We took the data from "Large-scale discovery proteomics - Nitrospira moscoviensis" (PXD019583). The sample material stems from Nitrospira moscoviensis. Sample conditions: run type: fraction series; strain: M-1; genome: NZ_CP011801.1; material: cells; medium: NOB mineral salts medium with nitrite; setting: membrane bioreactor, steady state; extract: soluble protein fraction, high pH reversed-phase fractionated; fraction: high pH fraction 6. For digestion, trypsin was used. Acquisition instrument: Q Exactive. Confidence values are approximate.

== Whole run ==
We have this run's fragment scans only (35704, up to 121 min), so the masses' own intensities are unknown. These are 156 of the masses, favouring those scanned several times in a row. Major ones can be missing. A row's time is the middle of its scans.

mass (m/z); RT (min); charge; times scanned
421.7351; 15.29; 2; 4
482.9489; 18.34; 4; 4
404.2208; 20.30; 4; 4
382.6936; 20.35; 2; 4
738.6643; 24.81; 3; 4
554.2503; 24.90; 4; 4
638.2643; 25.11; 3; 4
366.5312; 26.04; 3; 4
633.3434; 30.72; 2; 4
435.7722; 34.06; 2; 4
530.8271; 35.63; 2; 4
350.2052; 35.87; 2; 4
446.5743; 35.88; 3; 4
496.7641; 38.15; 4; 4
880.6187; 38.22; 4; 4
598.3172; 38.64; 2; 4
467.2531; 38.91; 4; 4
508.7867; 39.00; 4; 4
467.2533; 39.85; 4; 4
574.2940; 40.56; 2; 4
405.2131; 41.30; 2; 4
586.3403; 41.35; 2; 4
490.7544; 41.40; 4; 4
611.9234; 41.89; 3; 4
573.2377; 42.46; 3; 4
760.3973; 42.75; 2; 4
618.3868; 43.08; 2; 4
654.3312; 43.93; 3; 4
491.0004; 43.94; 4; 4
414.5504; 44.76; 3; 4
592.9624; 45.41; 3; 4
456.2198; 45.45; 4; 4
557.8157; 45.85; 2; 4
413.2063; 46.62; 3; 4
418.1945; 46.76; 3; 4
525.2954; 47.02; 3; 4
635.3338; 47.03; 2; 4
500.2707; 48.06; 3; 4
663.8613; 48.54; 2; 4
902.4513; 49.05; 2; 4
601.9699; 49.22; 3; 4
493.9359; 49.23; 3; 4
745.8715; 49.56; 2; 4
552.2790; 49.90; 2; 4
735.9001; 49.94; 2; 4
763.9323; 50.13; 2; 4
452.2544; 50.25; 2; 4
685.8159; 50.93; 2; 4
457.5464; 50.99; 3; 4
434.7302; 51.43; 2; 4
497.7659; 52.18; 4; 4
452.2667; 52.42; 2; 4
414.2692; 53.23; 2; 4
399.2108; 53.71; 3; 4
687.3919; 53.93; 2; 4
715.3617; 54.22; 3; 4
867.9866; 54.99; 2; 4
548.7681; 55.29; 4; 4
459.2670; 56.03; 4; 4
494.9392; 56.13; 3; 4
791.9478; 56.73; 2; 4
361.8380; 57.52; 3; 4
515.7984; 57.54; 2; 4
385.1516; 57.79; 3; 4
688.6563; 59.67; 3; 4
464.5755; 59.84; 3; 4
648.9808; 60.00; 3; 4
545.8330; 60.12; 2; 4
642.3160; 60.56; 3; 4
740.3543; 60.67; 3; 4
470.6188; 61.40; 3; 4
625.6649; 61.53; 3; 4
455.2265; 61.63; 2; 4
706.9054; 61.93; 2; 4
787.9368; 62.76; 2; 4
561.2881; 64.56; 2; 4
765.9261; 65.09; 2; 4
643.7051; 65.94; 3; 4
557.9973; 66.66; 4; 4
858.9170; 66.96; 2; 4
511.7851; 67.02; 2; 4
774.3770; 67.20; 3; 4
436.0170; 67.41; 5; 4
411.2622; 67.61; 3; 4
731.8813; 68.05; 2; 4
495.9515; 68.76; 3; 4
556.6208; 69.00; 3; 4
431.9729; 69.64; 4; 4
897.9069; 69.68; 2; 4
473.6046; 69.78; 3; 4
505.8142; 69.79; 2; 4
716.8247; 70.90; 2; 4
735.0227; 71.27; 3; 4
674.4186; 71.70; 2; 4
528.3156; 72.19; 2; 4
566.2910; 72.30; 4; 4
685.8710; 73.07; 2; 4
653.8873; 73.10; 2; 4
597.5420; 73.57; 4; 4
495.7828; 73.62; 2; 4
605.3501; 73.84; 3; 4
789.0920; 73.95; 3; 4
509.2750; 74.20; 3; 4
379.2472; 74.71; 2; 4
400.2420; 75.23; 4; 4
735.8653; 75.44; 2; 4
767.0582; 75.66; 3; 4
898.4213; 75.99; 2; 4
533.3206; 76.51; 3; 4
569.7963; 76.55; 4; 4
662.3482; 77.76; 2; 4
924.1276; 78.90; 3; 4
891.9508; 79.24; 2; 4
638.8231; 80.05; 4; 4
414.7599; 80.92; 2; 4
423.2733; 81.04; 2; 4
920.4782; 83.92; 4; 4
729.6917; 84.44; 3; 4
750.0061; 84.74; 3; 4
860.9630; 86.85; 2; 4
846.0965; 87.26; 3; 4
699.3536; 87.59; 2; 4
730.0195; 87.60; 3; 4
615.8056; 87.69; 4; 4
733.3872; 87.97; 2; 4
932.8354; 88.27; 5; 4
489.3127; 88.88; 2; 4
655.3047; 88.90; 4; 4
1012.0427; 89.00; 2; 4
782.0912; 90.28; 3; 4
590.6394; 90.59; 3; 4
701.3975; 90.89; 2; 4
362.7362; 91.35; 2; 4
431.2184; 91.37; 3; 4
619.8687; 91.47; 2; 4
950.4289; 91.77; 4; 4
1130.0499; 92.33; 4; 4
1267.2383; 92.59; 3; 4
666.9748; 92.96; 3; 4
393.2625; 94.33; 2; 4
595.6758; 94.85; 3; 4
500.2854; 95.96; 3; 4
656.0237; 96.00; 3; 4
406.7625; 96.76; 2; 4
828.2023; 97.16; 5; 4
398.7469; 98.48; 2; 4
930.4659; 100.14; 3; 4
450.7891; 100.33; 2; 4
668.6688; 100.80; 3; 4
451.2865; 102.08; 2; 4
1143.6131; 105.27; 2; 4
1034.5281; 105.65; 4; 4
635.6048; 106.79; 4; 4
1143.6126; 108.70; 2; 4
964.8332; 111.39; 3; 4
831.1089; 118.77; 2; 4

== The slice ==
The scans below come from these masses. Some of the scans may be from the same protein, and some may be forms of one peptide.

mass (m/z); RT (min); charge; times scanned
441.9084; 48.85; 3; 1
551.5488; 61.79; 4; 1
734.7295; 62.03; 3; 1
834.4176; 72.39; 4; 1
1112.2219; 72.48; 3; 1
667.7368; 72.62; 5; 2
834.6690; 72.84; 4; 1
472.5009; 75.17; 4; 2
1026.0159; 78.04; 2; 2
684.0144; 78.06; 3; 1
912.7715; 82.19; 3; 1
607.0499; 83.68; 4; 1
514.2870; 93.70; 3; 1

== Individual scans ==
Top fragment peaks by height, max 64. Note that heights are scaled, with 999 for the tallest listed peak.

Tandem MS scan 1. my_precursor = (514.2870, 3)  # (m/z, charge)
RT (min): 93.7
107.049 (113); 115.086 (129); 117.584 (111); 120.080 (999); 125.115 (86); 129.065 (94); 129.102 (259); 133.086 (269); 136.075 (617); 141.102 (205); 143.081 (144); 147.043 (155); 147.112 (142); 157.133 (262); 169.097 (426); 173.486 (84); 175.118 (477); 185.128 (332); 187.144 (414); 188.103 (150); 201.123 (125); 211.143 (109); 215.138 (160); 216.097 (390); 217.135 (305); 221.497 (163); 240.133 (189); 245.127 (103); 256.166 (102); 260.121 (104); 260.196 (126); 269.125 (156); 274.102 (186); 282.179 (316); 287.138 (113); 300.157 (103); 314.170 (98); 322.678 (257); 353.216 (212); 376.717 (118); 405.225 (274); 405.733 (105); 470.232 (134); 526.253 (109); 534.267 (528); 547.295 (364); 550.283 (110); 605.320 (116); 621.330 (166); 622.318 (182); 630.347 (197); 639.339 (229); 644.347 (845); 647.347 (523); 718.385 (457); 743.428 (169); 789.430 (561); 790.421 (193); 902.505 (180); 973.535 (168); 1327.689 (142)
Call: NTAPAIALAALEVMR
Probability: 99%
Competing matches: none close
Source protein: mannose-1-phosphate guanylyltransferase (cpsB, A0A0K2GG84)
What each peak is: 175.118 = y(1) +R, 405.225 = y(3) +VM, 534.267 = y(4) +E, 647.347 = y(5) +L, 718.385 = y(6) +A, 789.430 = y(7) +A, 902.505 = y(8) +L, 973.535 = y(9) +A, 216.097 = b(2) +NT, 287.138 = b(3) +A, 639.339 = b(7), 269.125 = b(3)-H2O, 621.330 = b(7)-H2O, 622.318 = b(7)-NH3, 188.103 = a(2), 240.133 = int APA, 256.166 = int AIA, 282.179 = int PAI, 314.170 = int ALE, 353.216 = int APAI

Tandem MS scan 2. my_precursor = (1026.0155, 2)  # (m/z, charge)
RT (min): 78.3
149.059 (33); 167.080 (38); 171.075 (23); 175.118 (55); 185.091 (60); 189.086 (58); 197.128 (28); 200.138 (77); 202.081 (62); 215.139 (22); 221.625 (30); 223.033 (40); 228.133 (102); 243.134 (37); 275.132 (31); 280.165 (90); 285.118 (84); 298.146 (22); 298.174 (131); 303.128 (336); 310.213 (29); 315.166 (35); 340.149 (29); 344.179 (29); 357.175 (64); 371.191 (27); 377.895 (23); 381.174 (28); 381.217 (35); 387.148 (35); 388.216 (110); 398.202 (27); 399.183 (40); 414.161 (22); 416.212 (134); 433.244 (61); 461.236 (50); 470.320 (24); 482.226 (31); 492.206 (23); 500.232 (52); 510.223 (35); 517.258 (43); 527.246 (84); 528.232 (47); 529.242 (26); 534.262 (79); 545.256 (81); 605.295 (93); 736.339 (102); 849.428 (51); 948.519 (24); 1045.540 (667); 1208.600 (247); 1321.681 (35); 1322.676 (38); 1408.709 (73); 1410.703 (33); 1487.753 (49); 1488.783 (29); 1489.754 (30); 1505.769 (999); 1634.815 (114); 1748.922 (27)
Call: TSNLEPSLYPVIMAGGSGTR at M+1
Probability: 99%
Competing matches: none close
Source protein: mannose-1-phosphate guanylyltransferase (cpsB, A0A0K2GG84)
What each peak is: 175.118 = y(1) +R, 534.262 = y(6), 605.295 = y(7) +A, 736.339 = y(8) +M, 849.428 = y(9) +I, 1045.540 = y(11) +PV, 1208.600 = y(12) +Y, 1321.681 = y(13) +L, 1408.709 = y(14) +S, 1505.769 = y(15) +P, 1634.815 = y(16) +E, 189.086 = b(2) +TS, 303.128 = b(3) +N, 416.212 = b(4) +L, 545.256 = b(5) +E, 1487.753 = y(15)-H2O, 171.075 = b(2)-H2O, 285.118 = b(3)-H2O, 398.202 = b(4)-H2O, 399.183 = b(4)-NH3, 527.246 = b(5)-H2O, 528.232 = b(5)-NH3, 275.132 = a(3), 388.216 = a(4), 517.258 = a(5), 167.080 = int PS-H2O, 185.091 = int PS, 197.128 = int PV, 200.138 = int NL-CO, 202.081 = int SN, 215.139 = int LE-CO, 228.133 = int NL, 243.134 = int LE, 280.165 = int PSL-H2O, 298.174 = int PSL, 310.213 = int PVI, 315.166 = int SNL, 357.175 = int NLE, 461.236 = int PSLY, 1322.676 = y(13) isotope

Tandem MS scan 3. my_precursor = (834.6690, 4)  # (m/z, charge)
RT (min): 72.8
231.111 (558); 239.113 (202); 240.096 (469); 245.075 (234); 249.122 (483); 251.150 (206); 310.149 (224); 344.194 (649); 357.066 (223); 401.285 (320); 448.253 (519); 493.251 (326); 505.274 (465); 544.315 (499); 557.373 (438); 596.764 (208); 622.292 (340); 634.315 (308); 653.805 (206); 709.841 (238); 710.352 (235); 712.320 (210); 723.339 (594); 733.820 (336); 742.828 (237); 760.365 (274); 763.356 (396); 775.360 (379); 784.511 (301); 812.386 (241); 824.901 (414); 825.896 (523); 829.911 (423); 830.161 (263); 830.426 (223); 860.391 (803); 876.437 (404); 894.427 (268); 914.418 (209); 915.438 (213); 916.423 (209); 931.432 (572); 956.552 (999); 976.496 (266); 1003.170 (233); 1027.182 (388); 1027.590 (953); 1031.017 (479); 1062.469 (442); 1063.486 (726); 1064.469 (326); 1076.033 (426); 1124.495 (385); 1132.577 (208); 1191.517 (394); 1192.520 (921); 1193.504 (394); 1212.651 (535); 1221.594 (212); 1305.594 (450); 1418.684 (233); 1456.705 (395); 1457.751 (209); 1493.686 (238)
Call: QQAPEHLEHLTVQRPWGSYTVLEEGPGFK at M+2
Probability: 90%
Competing matches: none close
Source protein: mannose-1-phosphate guanylyltransferase (cpsB, A0A0K2GG84)
What each peak is: 448.253 = y(4), 505.274 = y(5) +G, 634.315 = y(6) +E, 763.356 = y(7) +E, 876.437 = y(8) +L, 1076.033 = y(19)++, 1132.577 = y(20)++ +L, 1221.594 = y(11)-H2O, 824.901 = y(15)-H2O++, 239.113 = b(2)-H2O, 240.096 = b(2)-NH3, 310.149 = b(3)-H2O, 915.438 = b(8)-H2O, 829.911 = prec-NH3++++, 830.161 = prec-NH3++++ isotope

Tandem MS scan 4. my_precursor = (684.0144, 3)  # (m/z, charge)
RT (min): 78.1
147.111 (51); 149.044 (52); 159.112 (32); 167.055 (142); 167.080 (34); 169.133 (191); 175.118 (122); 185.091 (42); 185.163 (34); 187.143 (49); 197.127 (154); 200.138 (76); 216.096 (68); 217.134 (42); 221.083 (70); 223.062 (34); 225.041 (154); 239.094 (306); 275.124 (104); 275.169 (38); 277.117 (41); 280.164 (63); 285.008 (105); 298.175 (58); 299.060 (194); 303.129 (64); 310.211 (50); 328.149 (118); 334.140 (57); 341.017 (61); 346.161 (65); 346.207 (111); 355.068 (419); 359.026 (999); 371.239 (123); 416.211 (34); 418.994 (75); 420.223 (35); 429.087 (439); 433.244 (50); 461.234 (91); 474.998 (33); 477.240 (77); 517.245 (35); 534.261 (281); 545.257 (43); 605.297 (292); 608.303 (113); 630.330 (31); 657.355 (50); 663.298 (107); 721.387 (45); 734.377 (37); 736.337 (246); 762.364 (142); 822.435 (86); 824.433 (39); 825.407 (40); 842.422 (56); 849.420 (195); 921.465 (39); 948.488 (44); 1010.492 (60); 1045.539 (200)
Call: TSNLEPSLYPVIMAGGSGTR
Probability: 99%
Competing matches: none close
Source protein: mannose-1-phosphate guanylyltransferase (cpsB, A0A0K2GG84)
What each peak is: 175.118 = y(1) +R, 477.240 = y(5), 534.261 = y(6) +G, 605.297 = y(7) +A, 736.337 = y(8) +M, 849.420 = y(9) +I, 948.488 = y(10) +V, 1045.539 = y(11) +P, 303.129 = b(3) +TSN, 416.211 = b(4) +L, 545.257 = b(5) +E, 842.422 = b(8) +PSL, 280.164 = int PSL-H2O, 298.175 = int PSL, 310.211 = int PVI, 657.355 = int PSLYPV
Likely interfering peptide: HHAPYGVFEGMTIFDAGAK, charge 3, m/z 683.32; its peaks: 147.111 = y(1), 275.124 = b(2), 275.169 = y(3), 346.161 = b(3), 346.207 = y(4), 461.234 = y(5), 608.303 = y(6), 663.298 = b(6), 721.387 = y(7), 762.364 = b(7), 822.435 = y(8), 1010.492 = y(10)

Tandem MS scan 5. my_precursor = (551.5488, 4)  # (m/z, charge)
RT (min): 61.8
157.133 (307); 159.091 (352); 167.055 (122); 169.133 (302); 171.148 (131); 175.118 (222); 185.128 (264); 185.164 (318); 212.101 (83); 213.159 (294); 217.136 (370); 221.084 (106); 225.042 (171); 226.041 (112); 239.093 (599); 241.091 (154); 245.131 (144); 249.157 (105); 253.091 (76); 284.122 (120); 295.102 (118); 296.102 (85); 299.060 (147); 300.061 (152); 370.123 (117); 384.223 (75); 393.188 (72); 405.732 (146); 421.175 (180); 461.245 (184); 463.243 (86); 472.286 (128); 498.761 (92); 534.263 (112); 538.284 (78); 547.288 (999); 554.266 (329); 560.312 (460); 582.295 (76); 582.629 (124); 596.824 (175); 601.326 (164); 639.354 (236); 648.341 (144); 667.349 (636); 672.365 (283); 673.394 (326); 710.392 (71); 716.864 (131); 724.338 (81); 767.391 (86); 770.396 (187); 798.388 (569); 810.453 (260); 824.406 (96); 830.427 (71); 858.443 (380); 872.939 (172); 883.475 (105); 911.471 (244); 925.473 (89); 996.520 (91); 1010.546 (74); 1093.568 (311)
Call: RNPEGLMLVVPADHIVTGQR at M+1
Probability: 99%
Competing matches: none close
Source protein: mannose-1-phosphate guanylyltransferase (cpsB, A0A0K2GG84)
What each peak is: 175.118 = y(1) +R, 461.245 = y(4) +TGQ, 560.312 = y(5) +V, 673.394 = y(6) +I, 810.453 = y(7) +H, 405.732 = y(7)++, 925.473 = y(8) +D, 463.243 = y(8)++, 996.520 = y(9) +A, 498.761 = y(9)++, 1093.568 = y(10) +P, 547.288 = y(10)++, 596.824 = y(11)++ +V, 554.266 = b(5), 667.349 = b(6) +L, 798.388 = b(7) +M, 911.471 = b(8) +L, 1010.546 = b(9) +V, 639.354 = b(12)++ +VPA, 538.284 = y(10)-H2O++, 770.396 = a(7), 883.475 = a(8), 185.164 = int LV-CO, 212.101 = int NP, 213.159 = int LV, 217.136 = int LM-CO, 245.131 = int LM, 253.091 = int DH, 284.122 = int PEG, 534.263 = int PADHI

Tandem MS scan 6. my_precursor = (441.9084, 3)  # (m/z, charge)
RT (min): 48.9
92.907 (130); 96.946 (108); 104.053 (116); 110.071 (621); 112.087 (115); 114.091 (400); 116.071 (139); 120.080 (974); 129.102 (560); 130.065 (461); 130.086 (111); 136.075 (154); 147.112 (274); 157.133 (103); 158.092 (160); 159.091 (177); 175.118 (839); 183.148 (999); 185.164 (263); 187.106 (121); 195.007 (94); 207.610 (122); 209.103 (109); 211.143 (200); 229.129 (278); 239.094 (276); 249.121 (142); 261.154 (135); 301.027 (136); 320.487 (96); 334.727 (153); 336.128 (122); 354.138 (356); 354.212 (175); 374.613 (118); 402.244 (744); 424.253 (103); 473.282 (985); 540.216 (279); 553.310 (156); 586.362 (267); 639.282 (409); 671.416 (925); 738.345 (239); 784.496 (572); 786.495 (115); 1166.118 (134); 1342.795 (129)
Call: SEHWVVIAGVAR
Probability: 99%
Competing matches: none close
Source protein: mannose-1-phosphate guanylyltransferase (cpsB, A0A0K2GG84)
What each peak is: 175.118 = y(1) +R, 402.244 = y(4) +GVA, 473.282 = y(5) +A, 586.362 = y(6) +I, 784.496 = y(8) +VV, 354.138 = b(3) +SEH, 540.216 = b(4) +W, 639.282 = b(5) +V, 738.345 = b(6) +V, 158.092 = y(1)-NH3, 229.129 = y(2)-NH3, 336.128 = b(3)-H2O, 110.071 = H immonium, 112.087 = R-NH3 immonium, 159.091 = W immonium

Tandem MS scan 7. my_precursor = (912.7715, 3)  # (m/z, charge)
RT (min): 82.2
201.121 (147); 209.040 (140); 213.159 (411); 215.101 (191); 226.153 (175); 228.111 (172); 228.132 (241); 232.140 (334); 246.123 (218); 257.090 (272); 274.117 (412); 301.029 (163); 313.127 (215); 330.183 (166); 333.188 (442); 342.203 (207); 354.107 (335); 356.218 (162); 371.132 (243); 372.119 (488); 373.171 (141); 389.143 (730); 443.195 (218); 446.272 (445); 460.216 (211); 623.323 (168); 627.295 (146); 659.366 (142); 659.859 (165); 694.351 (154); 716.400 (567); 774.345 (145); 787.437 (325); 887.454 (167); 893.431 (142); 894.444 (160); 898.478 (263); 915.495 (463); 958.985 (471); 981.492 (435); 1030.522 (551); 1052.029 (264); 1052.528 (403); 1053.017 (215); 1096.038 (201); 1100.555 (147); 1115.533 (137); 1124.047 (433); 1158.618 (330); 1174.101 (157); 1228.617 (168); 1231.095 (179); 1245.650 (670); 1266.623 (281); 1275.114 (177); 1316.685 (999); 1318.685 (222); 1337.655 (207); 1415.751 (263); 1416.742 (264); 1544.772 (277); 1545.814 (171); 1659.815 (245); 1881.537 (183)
Call: WSDVGSWGSLDEVASKDQAGNVITGR at M+2
Probability: 99%
Competing matches: none close
Source protein: mannose-1-phosphate guanylyltransferase (cpsB, A0A0K2GG84)
What each peak is: 232.140 = y(2) +GR, 333.188 = y(3) +T, 446.272 = y(4) +I, 716.400 = y(7) +GNV, 787.437 = y(8) +A, 915.495 = y(9) +Q, 1030.522 = y(10) +D, 1158.618 = y(11) +K, 1245.650 = y(12) +S, 623.323 = y(12)++, 1316.685 = y(13) +A, 1415.751 = y(14) +V, 1659.815 = y(16) +DE, 958.985 = y(19)++ +GSL, 1052.029 = y(20)++ +W, 1124.047 = y(22)++ +GS, 1231.095 = y(24)++ +DV, 274.117 = b(2) +WS, 389.143 = b(3) +D, 898.478 = y(9)-NH3, 1228.617 = y(12)-NH3, 1115.533 = y(22)-NH3++, 371.132 = b(3)-H2O, 246.123 = a(2), 201.121 = int SL, 213.159 = int VI, 215.101 = int DV, 373.171 = int GSLD, 1052.528 = y(20)++ isotope, 1416.742 = y(14) isotope

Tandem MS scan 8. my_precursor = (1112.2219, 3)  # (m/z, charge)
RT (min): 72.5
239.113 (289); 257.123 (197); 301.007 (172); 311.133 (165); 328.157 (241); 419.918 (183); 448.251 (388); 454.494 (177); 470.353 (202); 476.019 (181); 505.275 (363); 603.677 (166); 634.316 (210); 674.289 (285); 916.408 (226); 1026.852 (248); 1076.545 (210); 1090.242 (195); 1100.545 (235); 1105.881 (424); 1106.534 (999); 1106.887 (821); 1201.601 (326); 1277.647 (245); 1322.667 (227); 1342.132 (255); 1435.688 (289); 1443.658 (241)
Call: QQAPEHLEHLTVQ[Deamidated]RPWGSYTVLEEGPGFK
Probability: 50%
Competing matches: QQAPEHLEHLTVQRPWGSYTVLEEGPGFK at M+1 [40%]
Source protein: mannose-1-phosphate guanylyltransferase (cpsB, A0A0K2GG84)
What each peak is (top candidate): 448.251 = y(4), 505.275 = y(5) +G, 634.316 = y(6) +E, 1076.545 = y(10), 1201.601 = y(21)++, 1322.667 = y(23)++ +LE, 257.123 = b(2) +QQ, 328.157 = b(3) +A, 239.113 = b(2)-H2O, 311.133 = b(3)-NH3, 674.289 = b(6)-NH3, 916.408 = b(8)-NH3, 1277.647 = b(22)-H2O++, 1435.688 = b(25)-NH3++, 1106.534 = prec-NH3+++

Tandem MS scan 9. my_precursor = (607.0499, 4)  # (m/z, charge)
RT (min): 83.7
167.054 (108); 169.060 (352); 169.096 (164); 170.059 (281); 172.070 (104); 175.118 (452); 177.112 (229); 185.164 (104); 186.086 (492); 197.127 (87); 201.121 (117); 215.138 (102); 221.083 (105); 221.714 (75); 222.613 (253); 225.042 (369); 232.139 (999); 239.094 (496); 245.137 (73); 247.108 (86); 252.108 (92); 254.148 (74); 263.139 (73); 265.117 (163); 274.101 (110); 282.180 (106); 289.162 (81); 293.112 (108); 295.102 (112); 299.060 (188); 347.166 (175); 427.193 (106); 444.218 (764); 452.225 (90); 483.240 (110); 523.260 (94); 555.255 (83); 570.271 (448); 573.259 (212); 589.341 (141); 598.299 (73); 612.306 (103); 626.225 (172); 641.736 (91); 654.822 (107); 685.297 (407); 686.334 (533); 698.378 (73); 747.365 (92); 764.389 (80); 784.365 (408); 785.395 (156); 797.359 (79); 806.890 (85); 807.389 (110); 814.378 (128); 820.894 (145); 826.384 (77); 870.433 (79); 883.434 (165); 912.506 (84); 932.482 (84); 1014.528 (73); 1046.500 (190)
Call: GQLSDWKDALQHNFVLEPDGR
Probability: 90%
Competing matches: none close
Source protein: mannose-1-phosphate guanylyltransferase (cpsB, A0A0K2GG84)
What each peak is: 175.118 = y(1) +R, 232.139 = y(2) +G, 347.166 = y(3) +D, 444.218 = y(4) +P, 222.613 = y(4)++, 573.259 = y(5) +E, 932.482 = y(8) +FVL, 186.086 = b(2) +GQ, 820.894 = b(14)++, 870.433 = b(15)++ +V, 427.193 = y(4)-NH3, 555.255 = y(5)-H2O, 169.060 = b(2)-NH3, 201.121 = int LS, 252.108 = int HN

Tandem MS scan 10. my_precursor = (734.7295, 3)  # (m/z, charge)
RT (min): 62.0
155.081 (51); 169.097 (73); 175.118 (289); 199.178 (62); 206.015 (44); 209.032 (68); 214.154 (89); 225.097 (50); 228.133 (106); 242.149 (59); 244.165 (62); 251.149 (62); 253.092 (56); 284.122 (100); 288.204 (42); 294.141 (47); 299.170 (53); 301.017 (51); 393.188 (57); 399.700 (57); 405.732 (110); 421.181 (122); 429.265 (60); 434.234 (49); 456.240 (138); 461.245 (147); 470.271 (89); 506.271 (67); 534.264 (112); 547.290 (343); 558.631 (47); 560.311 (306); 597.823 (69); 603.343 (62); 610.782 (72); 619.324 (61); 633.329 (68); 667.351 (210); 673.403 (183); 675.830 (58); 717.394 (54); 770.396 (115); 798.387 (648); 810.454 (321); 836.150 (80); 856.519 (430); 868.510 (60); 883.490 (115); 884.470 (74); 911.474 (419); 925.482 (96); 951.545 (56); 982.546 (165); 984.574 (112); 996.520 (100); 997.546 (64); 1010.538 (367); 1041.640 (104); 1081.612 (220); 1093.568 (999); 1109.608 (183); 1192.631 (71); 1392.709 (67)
Call: RNPEGLMLVVPADHIVTGQR
Probability: 99%
Competing matches: none close
Source protein: mannose-1-phosphate guanylyltransferase (cpsB, A0A0K2GG84)
What each peak is: 175.118 = y(1) +R, 461.245 = y(4) +TGQ, 560.311 = y(5) +V, 673.403 = y(6) +I, 810.454 = y(7) +H, 405.732 = y(7)++, 925.482 = y(8) +D, 996.520 = y(9) +A, 1093.568 = y(10) +P, 547.290 = y(10)++, 1192.631 = y(11) +V, 667.351 = b(6), 798.387 = b(7) +M, 399.700 = b(7)++, 911.474 = b(8) +L, 456.240 = b(8)++, 1010.538 = b(9) +V, 1109.608 = b(10) +V, 1392.709 = b(13) +PAD, 770.396 = a(7), 982.546 = a(9), 1081.612 = a(10), 169.097 = int PA, 225.097 = int DH-CO, 251.149 = int HI, 253.092 = int DH, 284.122 = int PEG, 421.181 = int PADH, 534.264 = int PADHI, 633.329 = int PADHIV

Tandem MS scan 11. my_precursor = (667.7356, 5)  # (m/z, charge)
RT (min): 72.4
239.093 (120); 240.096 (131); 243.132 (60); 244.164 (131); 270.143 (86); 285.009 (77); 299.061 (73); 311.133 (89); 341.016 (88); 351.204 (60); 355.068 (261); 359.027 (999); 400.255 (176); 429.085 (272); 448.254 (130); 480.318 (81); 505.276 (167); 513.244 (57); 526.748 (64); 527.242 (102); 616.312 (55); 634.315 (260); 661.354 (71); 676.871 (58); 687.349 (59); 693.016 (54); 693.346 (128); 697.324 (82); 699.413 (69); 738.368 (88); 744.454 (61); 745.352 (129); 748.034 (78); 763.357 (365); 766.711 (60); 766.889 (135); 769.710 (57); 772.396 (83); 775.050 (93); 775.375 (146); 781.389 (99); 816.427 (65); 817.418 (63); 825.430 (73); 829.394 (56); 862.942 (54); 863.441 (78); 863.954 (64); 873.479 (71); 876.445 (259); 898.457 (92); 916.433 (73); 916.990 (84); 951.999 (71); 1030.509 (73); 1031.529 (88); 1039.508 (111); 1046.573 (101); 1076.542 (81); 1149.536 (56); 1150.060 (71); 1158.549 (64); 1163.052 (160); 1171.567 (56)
Call: QQAPEHLEHLTVQRPWGSYTVLEEGPGFK at M+1
Probability: 85%
Competing matches: none close
Source protein: mannose-1-phosphate guanylyltransferase (cpsB, A0A0K2GG84)
What each peak is: 351.204 = y(3) +GFK, 448.254 = y(4) +P, 505.276 = y(5) +G, 634.315 = y(6) +E, 763.357 = y(7) +E, 876.445 = y(8) +L, 1076.542 = y(10) +TV, 616.312 = y(6)-H2O, 745.352 = y(7)-H2O, 240.096 = b(2)-NH3, 311.133 = b(3)-NH3, 526.748 = b(9)-H2O++, 527.242 = b(9)-NH3++, 825.430 = b(14)-H2O++, 1039.508 = b(18)-NH3++, 1171.567 = b(20)-NH3++

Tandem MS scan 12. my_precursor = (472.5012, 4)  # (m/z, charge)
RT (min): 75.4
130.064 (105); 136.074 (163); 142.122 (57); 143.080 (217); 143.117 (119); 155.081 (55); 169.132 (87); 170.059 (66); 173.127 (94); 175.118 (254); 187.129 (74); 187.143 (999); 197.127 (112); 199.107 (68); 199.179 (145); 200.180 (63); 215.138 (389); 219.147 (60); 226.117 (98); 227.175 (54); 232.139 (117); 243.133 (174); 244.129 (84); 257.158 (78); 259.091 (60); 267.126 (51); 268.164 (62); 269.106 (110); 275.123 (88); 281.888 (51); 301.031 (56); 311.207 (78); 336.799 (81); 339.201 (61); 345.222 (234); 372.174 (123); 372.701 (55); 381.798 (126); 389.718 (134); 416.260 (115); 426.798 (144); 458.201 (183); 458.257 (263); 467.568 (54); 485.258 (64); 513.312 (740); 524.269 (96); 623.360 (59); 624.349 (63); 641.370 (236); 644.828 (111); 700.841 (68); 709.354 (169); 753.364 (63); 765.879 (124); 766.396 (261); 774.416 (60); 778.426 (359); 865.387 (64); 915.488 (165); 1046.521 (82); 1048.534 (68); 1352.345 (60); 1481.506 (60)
Call: AATILEEIMHHQPALGR
Probability: 99%
Competing matches: none close
Source protein: mannose-1-phosphate guanylyltransferase (cpsB, A0A0K2GG84)
What each peak is: 175.118 = y(1) +R, 232.139 = y(2) +G, 345.222 = y(3) +L, 416.260 = y(4) +A, 513.312 = y(5) +P, 257.158 = y(5)++, 641.370 = y(6) +Q, 778.426 = y(7) +H, 389.718 = y(7)++, 915.488 = y(8) +H, 1046.521 = y(9) +M, 644.828 = y(11)++ +EI, 709.354 = y(12)++ +E, 143.080 = b(2) +AA, 244.129 = b(3) +T, 624.349 = y(6)-NH3, 700.841 = y(12)-NH3++, 226.117 = b(3)-H2O, 339.201 = b(4)-H2O, 187.143 = int TI-CO, 197.127 = int TI-H2O, 199.179 = int IL-CO, 215.138 = int TI, 227.175 = int IL, 243.133 = int LE, 259.091 = int EE, 269.106 = int MH, 275.123 = int HH, 372.174 = int LEE, 485.258 = int ILEE

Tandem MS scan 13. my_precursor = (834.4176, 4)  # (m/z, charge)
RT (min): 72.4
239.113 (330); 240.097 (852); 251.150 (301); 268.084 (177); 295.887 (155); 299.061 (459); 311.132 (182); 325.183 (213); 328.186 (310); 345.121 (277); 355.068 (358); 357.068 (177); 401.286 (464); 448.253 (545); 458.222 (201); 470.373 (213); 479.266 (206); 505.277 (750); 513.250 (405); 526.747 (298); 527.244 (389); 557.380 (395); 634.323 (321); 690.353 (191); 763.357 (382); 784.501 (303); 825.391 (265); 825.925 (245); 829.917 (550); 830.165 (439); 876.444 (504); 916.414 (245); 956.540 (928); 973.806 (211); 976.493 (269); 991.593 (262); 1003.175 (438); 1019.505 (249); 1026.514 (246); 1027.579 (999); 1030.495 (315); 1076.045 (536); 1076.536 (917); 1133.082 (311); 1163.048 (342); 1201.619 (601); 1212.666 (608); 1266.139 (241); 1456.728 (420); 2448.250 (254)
Call: QQAPEHLEHLTVQRPWGSYTVLEEGPGFK at M+1
Probability: 40%
Competing matches: QQAPEHLEHLTVQ[Deamidated]RPWGSYTVLEEGPGFK [30%]
Source protein: mannose-1-phosphate guanylyltransferase (cpsB, A0A0K2GG84), if the peptide is right
What each peak is (top candidate): 448.253 = y(4), 505.277 = y(5) +G, 634.323 = y(6) +E, 763.357 = y(7) +E, 876.444 = y(8) +L, 1076.045 = y(19)++, 1026.514 = y(27)+++, 825.391 = y(15)-NH3++, 239.113 = b(2)-H2O, 240.097 = b(2)-NH3, 311.132 = b(3)-NH3, 916.414 = b(8)-NH3, 458.222 = b(8)-H2O++, 526.747 = b(9)-H2O++, 527.244 = b(9)-NH3++, 825.925 = b(14)-NH3++, 829.917 = prec-NH3++++, 830.165 = prec-NH3++++ isotope

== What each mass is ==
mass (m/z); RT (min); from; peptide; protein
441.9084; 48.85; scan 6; SEHWVVIAGVAR; cpsB
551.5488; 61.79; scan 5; RNPEGLMLVVPADHIVTGQR at M+1; cpsB
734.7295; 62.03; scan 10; RNPEGLMLVVPADHIVTGQR; cpsB
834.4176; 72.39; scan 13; QQAPEHLEHLTVQRPWGSYTVLEEGPGFK at M+1 (only a guess); cpsB, if the peptide is right
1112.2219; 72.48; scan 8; QQAPEHLEHLTVQ[Deamidated]RPWGSYTVLEEGPGFK (uncertain); cpsB
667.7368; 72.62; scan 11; QQAPEHLEHLTVQRPWGSYTVLEEGPGFK at M+1; cpsB
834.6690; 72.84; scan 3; QQAPEHLEHLTVQRPWGSYTVLEEGPGFK at M+2; cpsB
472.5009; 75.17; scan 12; AATILEEIMHHQPALGR; cpsB
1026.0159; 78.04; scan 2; TSNLEPSLYPVIMAGGSGTR at M+1; cpsB
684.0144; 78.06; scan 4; TSNLEPSLYPVIMAGGSGTR; cpsB
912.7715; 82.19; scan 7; WSDVGSWGSLDEVASKDQAGNVITGR at M+2; cpsB
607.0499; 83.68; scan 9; GQLSDWKDALQHNFVLEPDGR; cpsB
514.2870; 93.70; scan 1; NTAPAIALAALEVMR; cpsB

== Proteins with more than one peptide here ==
- Scans 1, 2, 3, 4, 5, 6, 7, 8, 9, 10, 11 and 12: 8 peptides of mannose-1-phosphate guanylyltransferase (cpsB, A0A0K2GG84). These scans cover residues 43-62, 115-170, 256-272, 322-347, 403-431 and 452-463 of its 525 residues. Scan 13 may belong here too.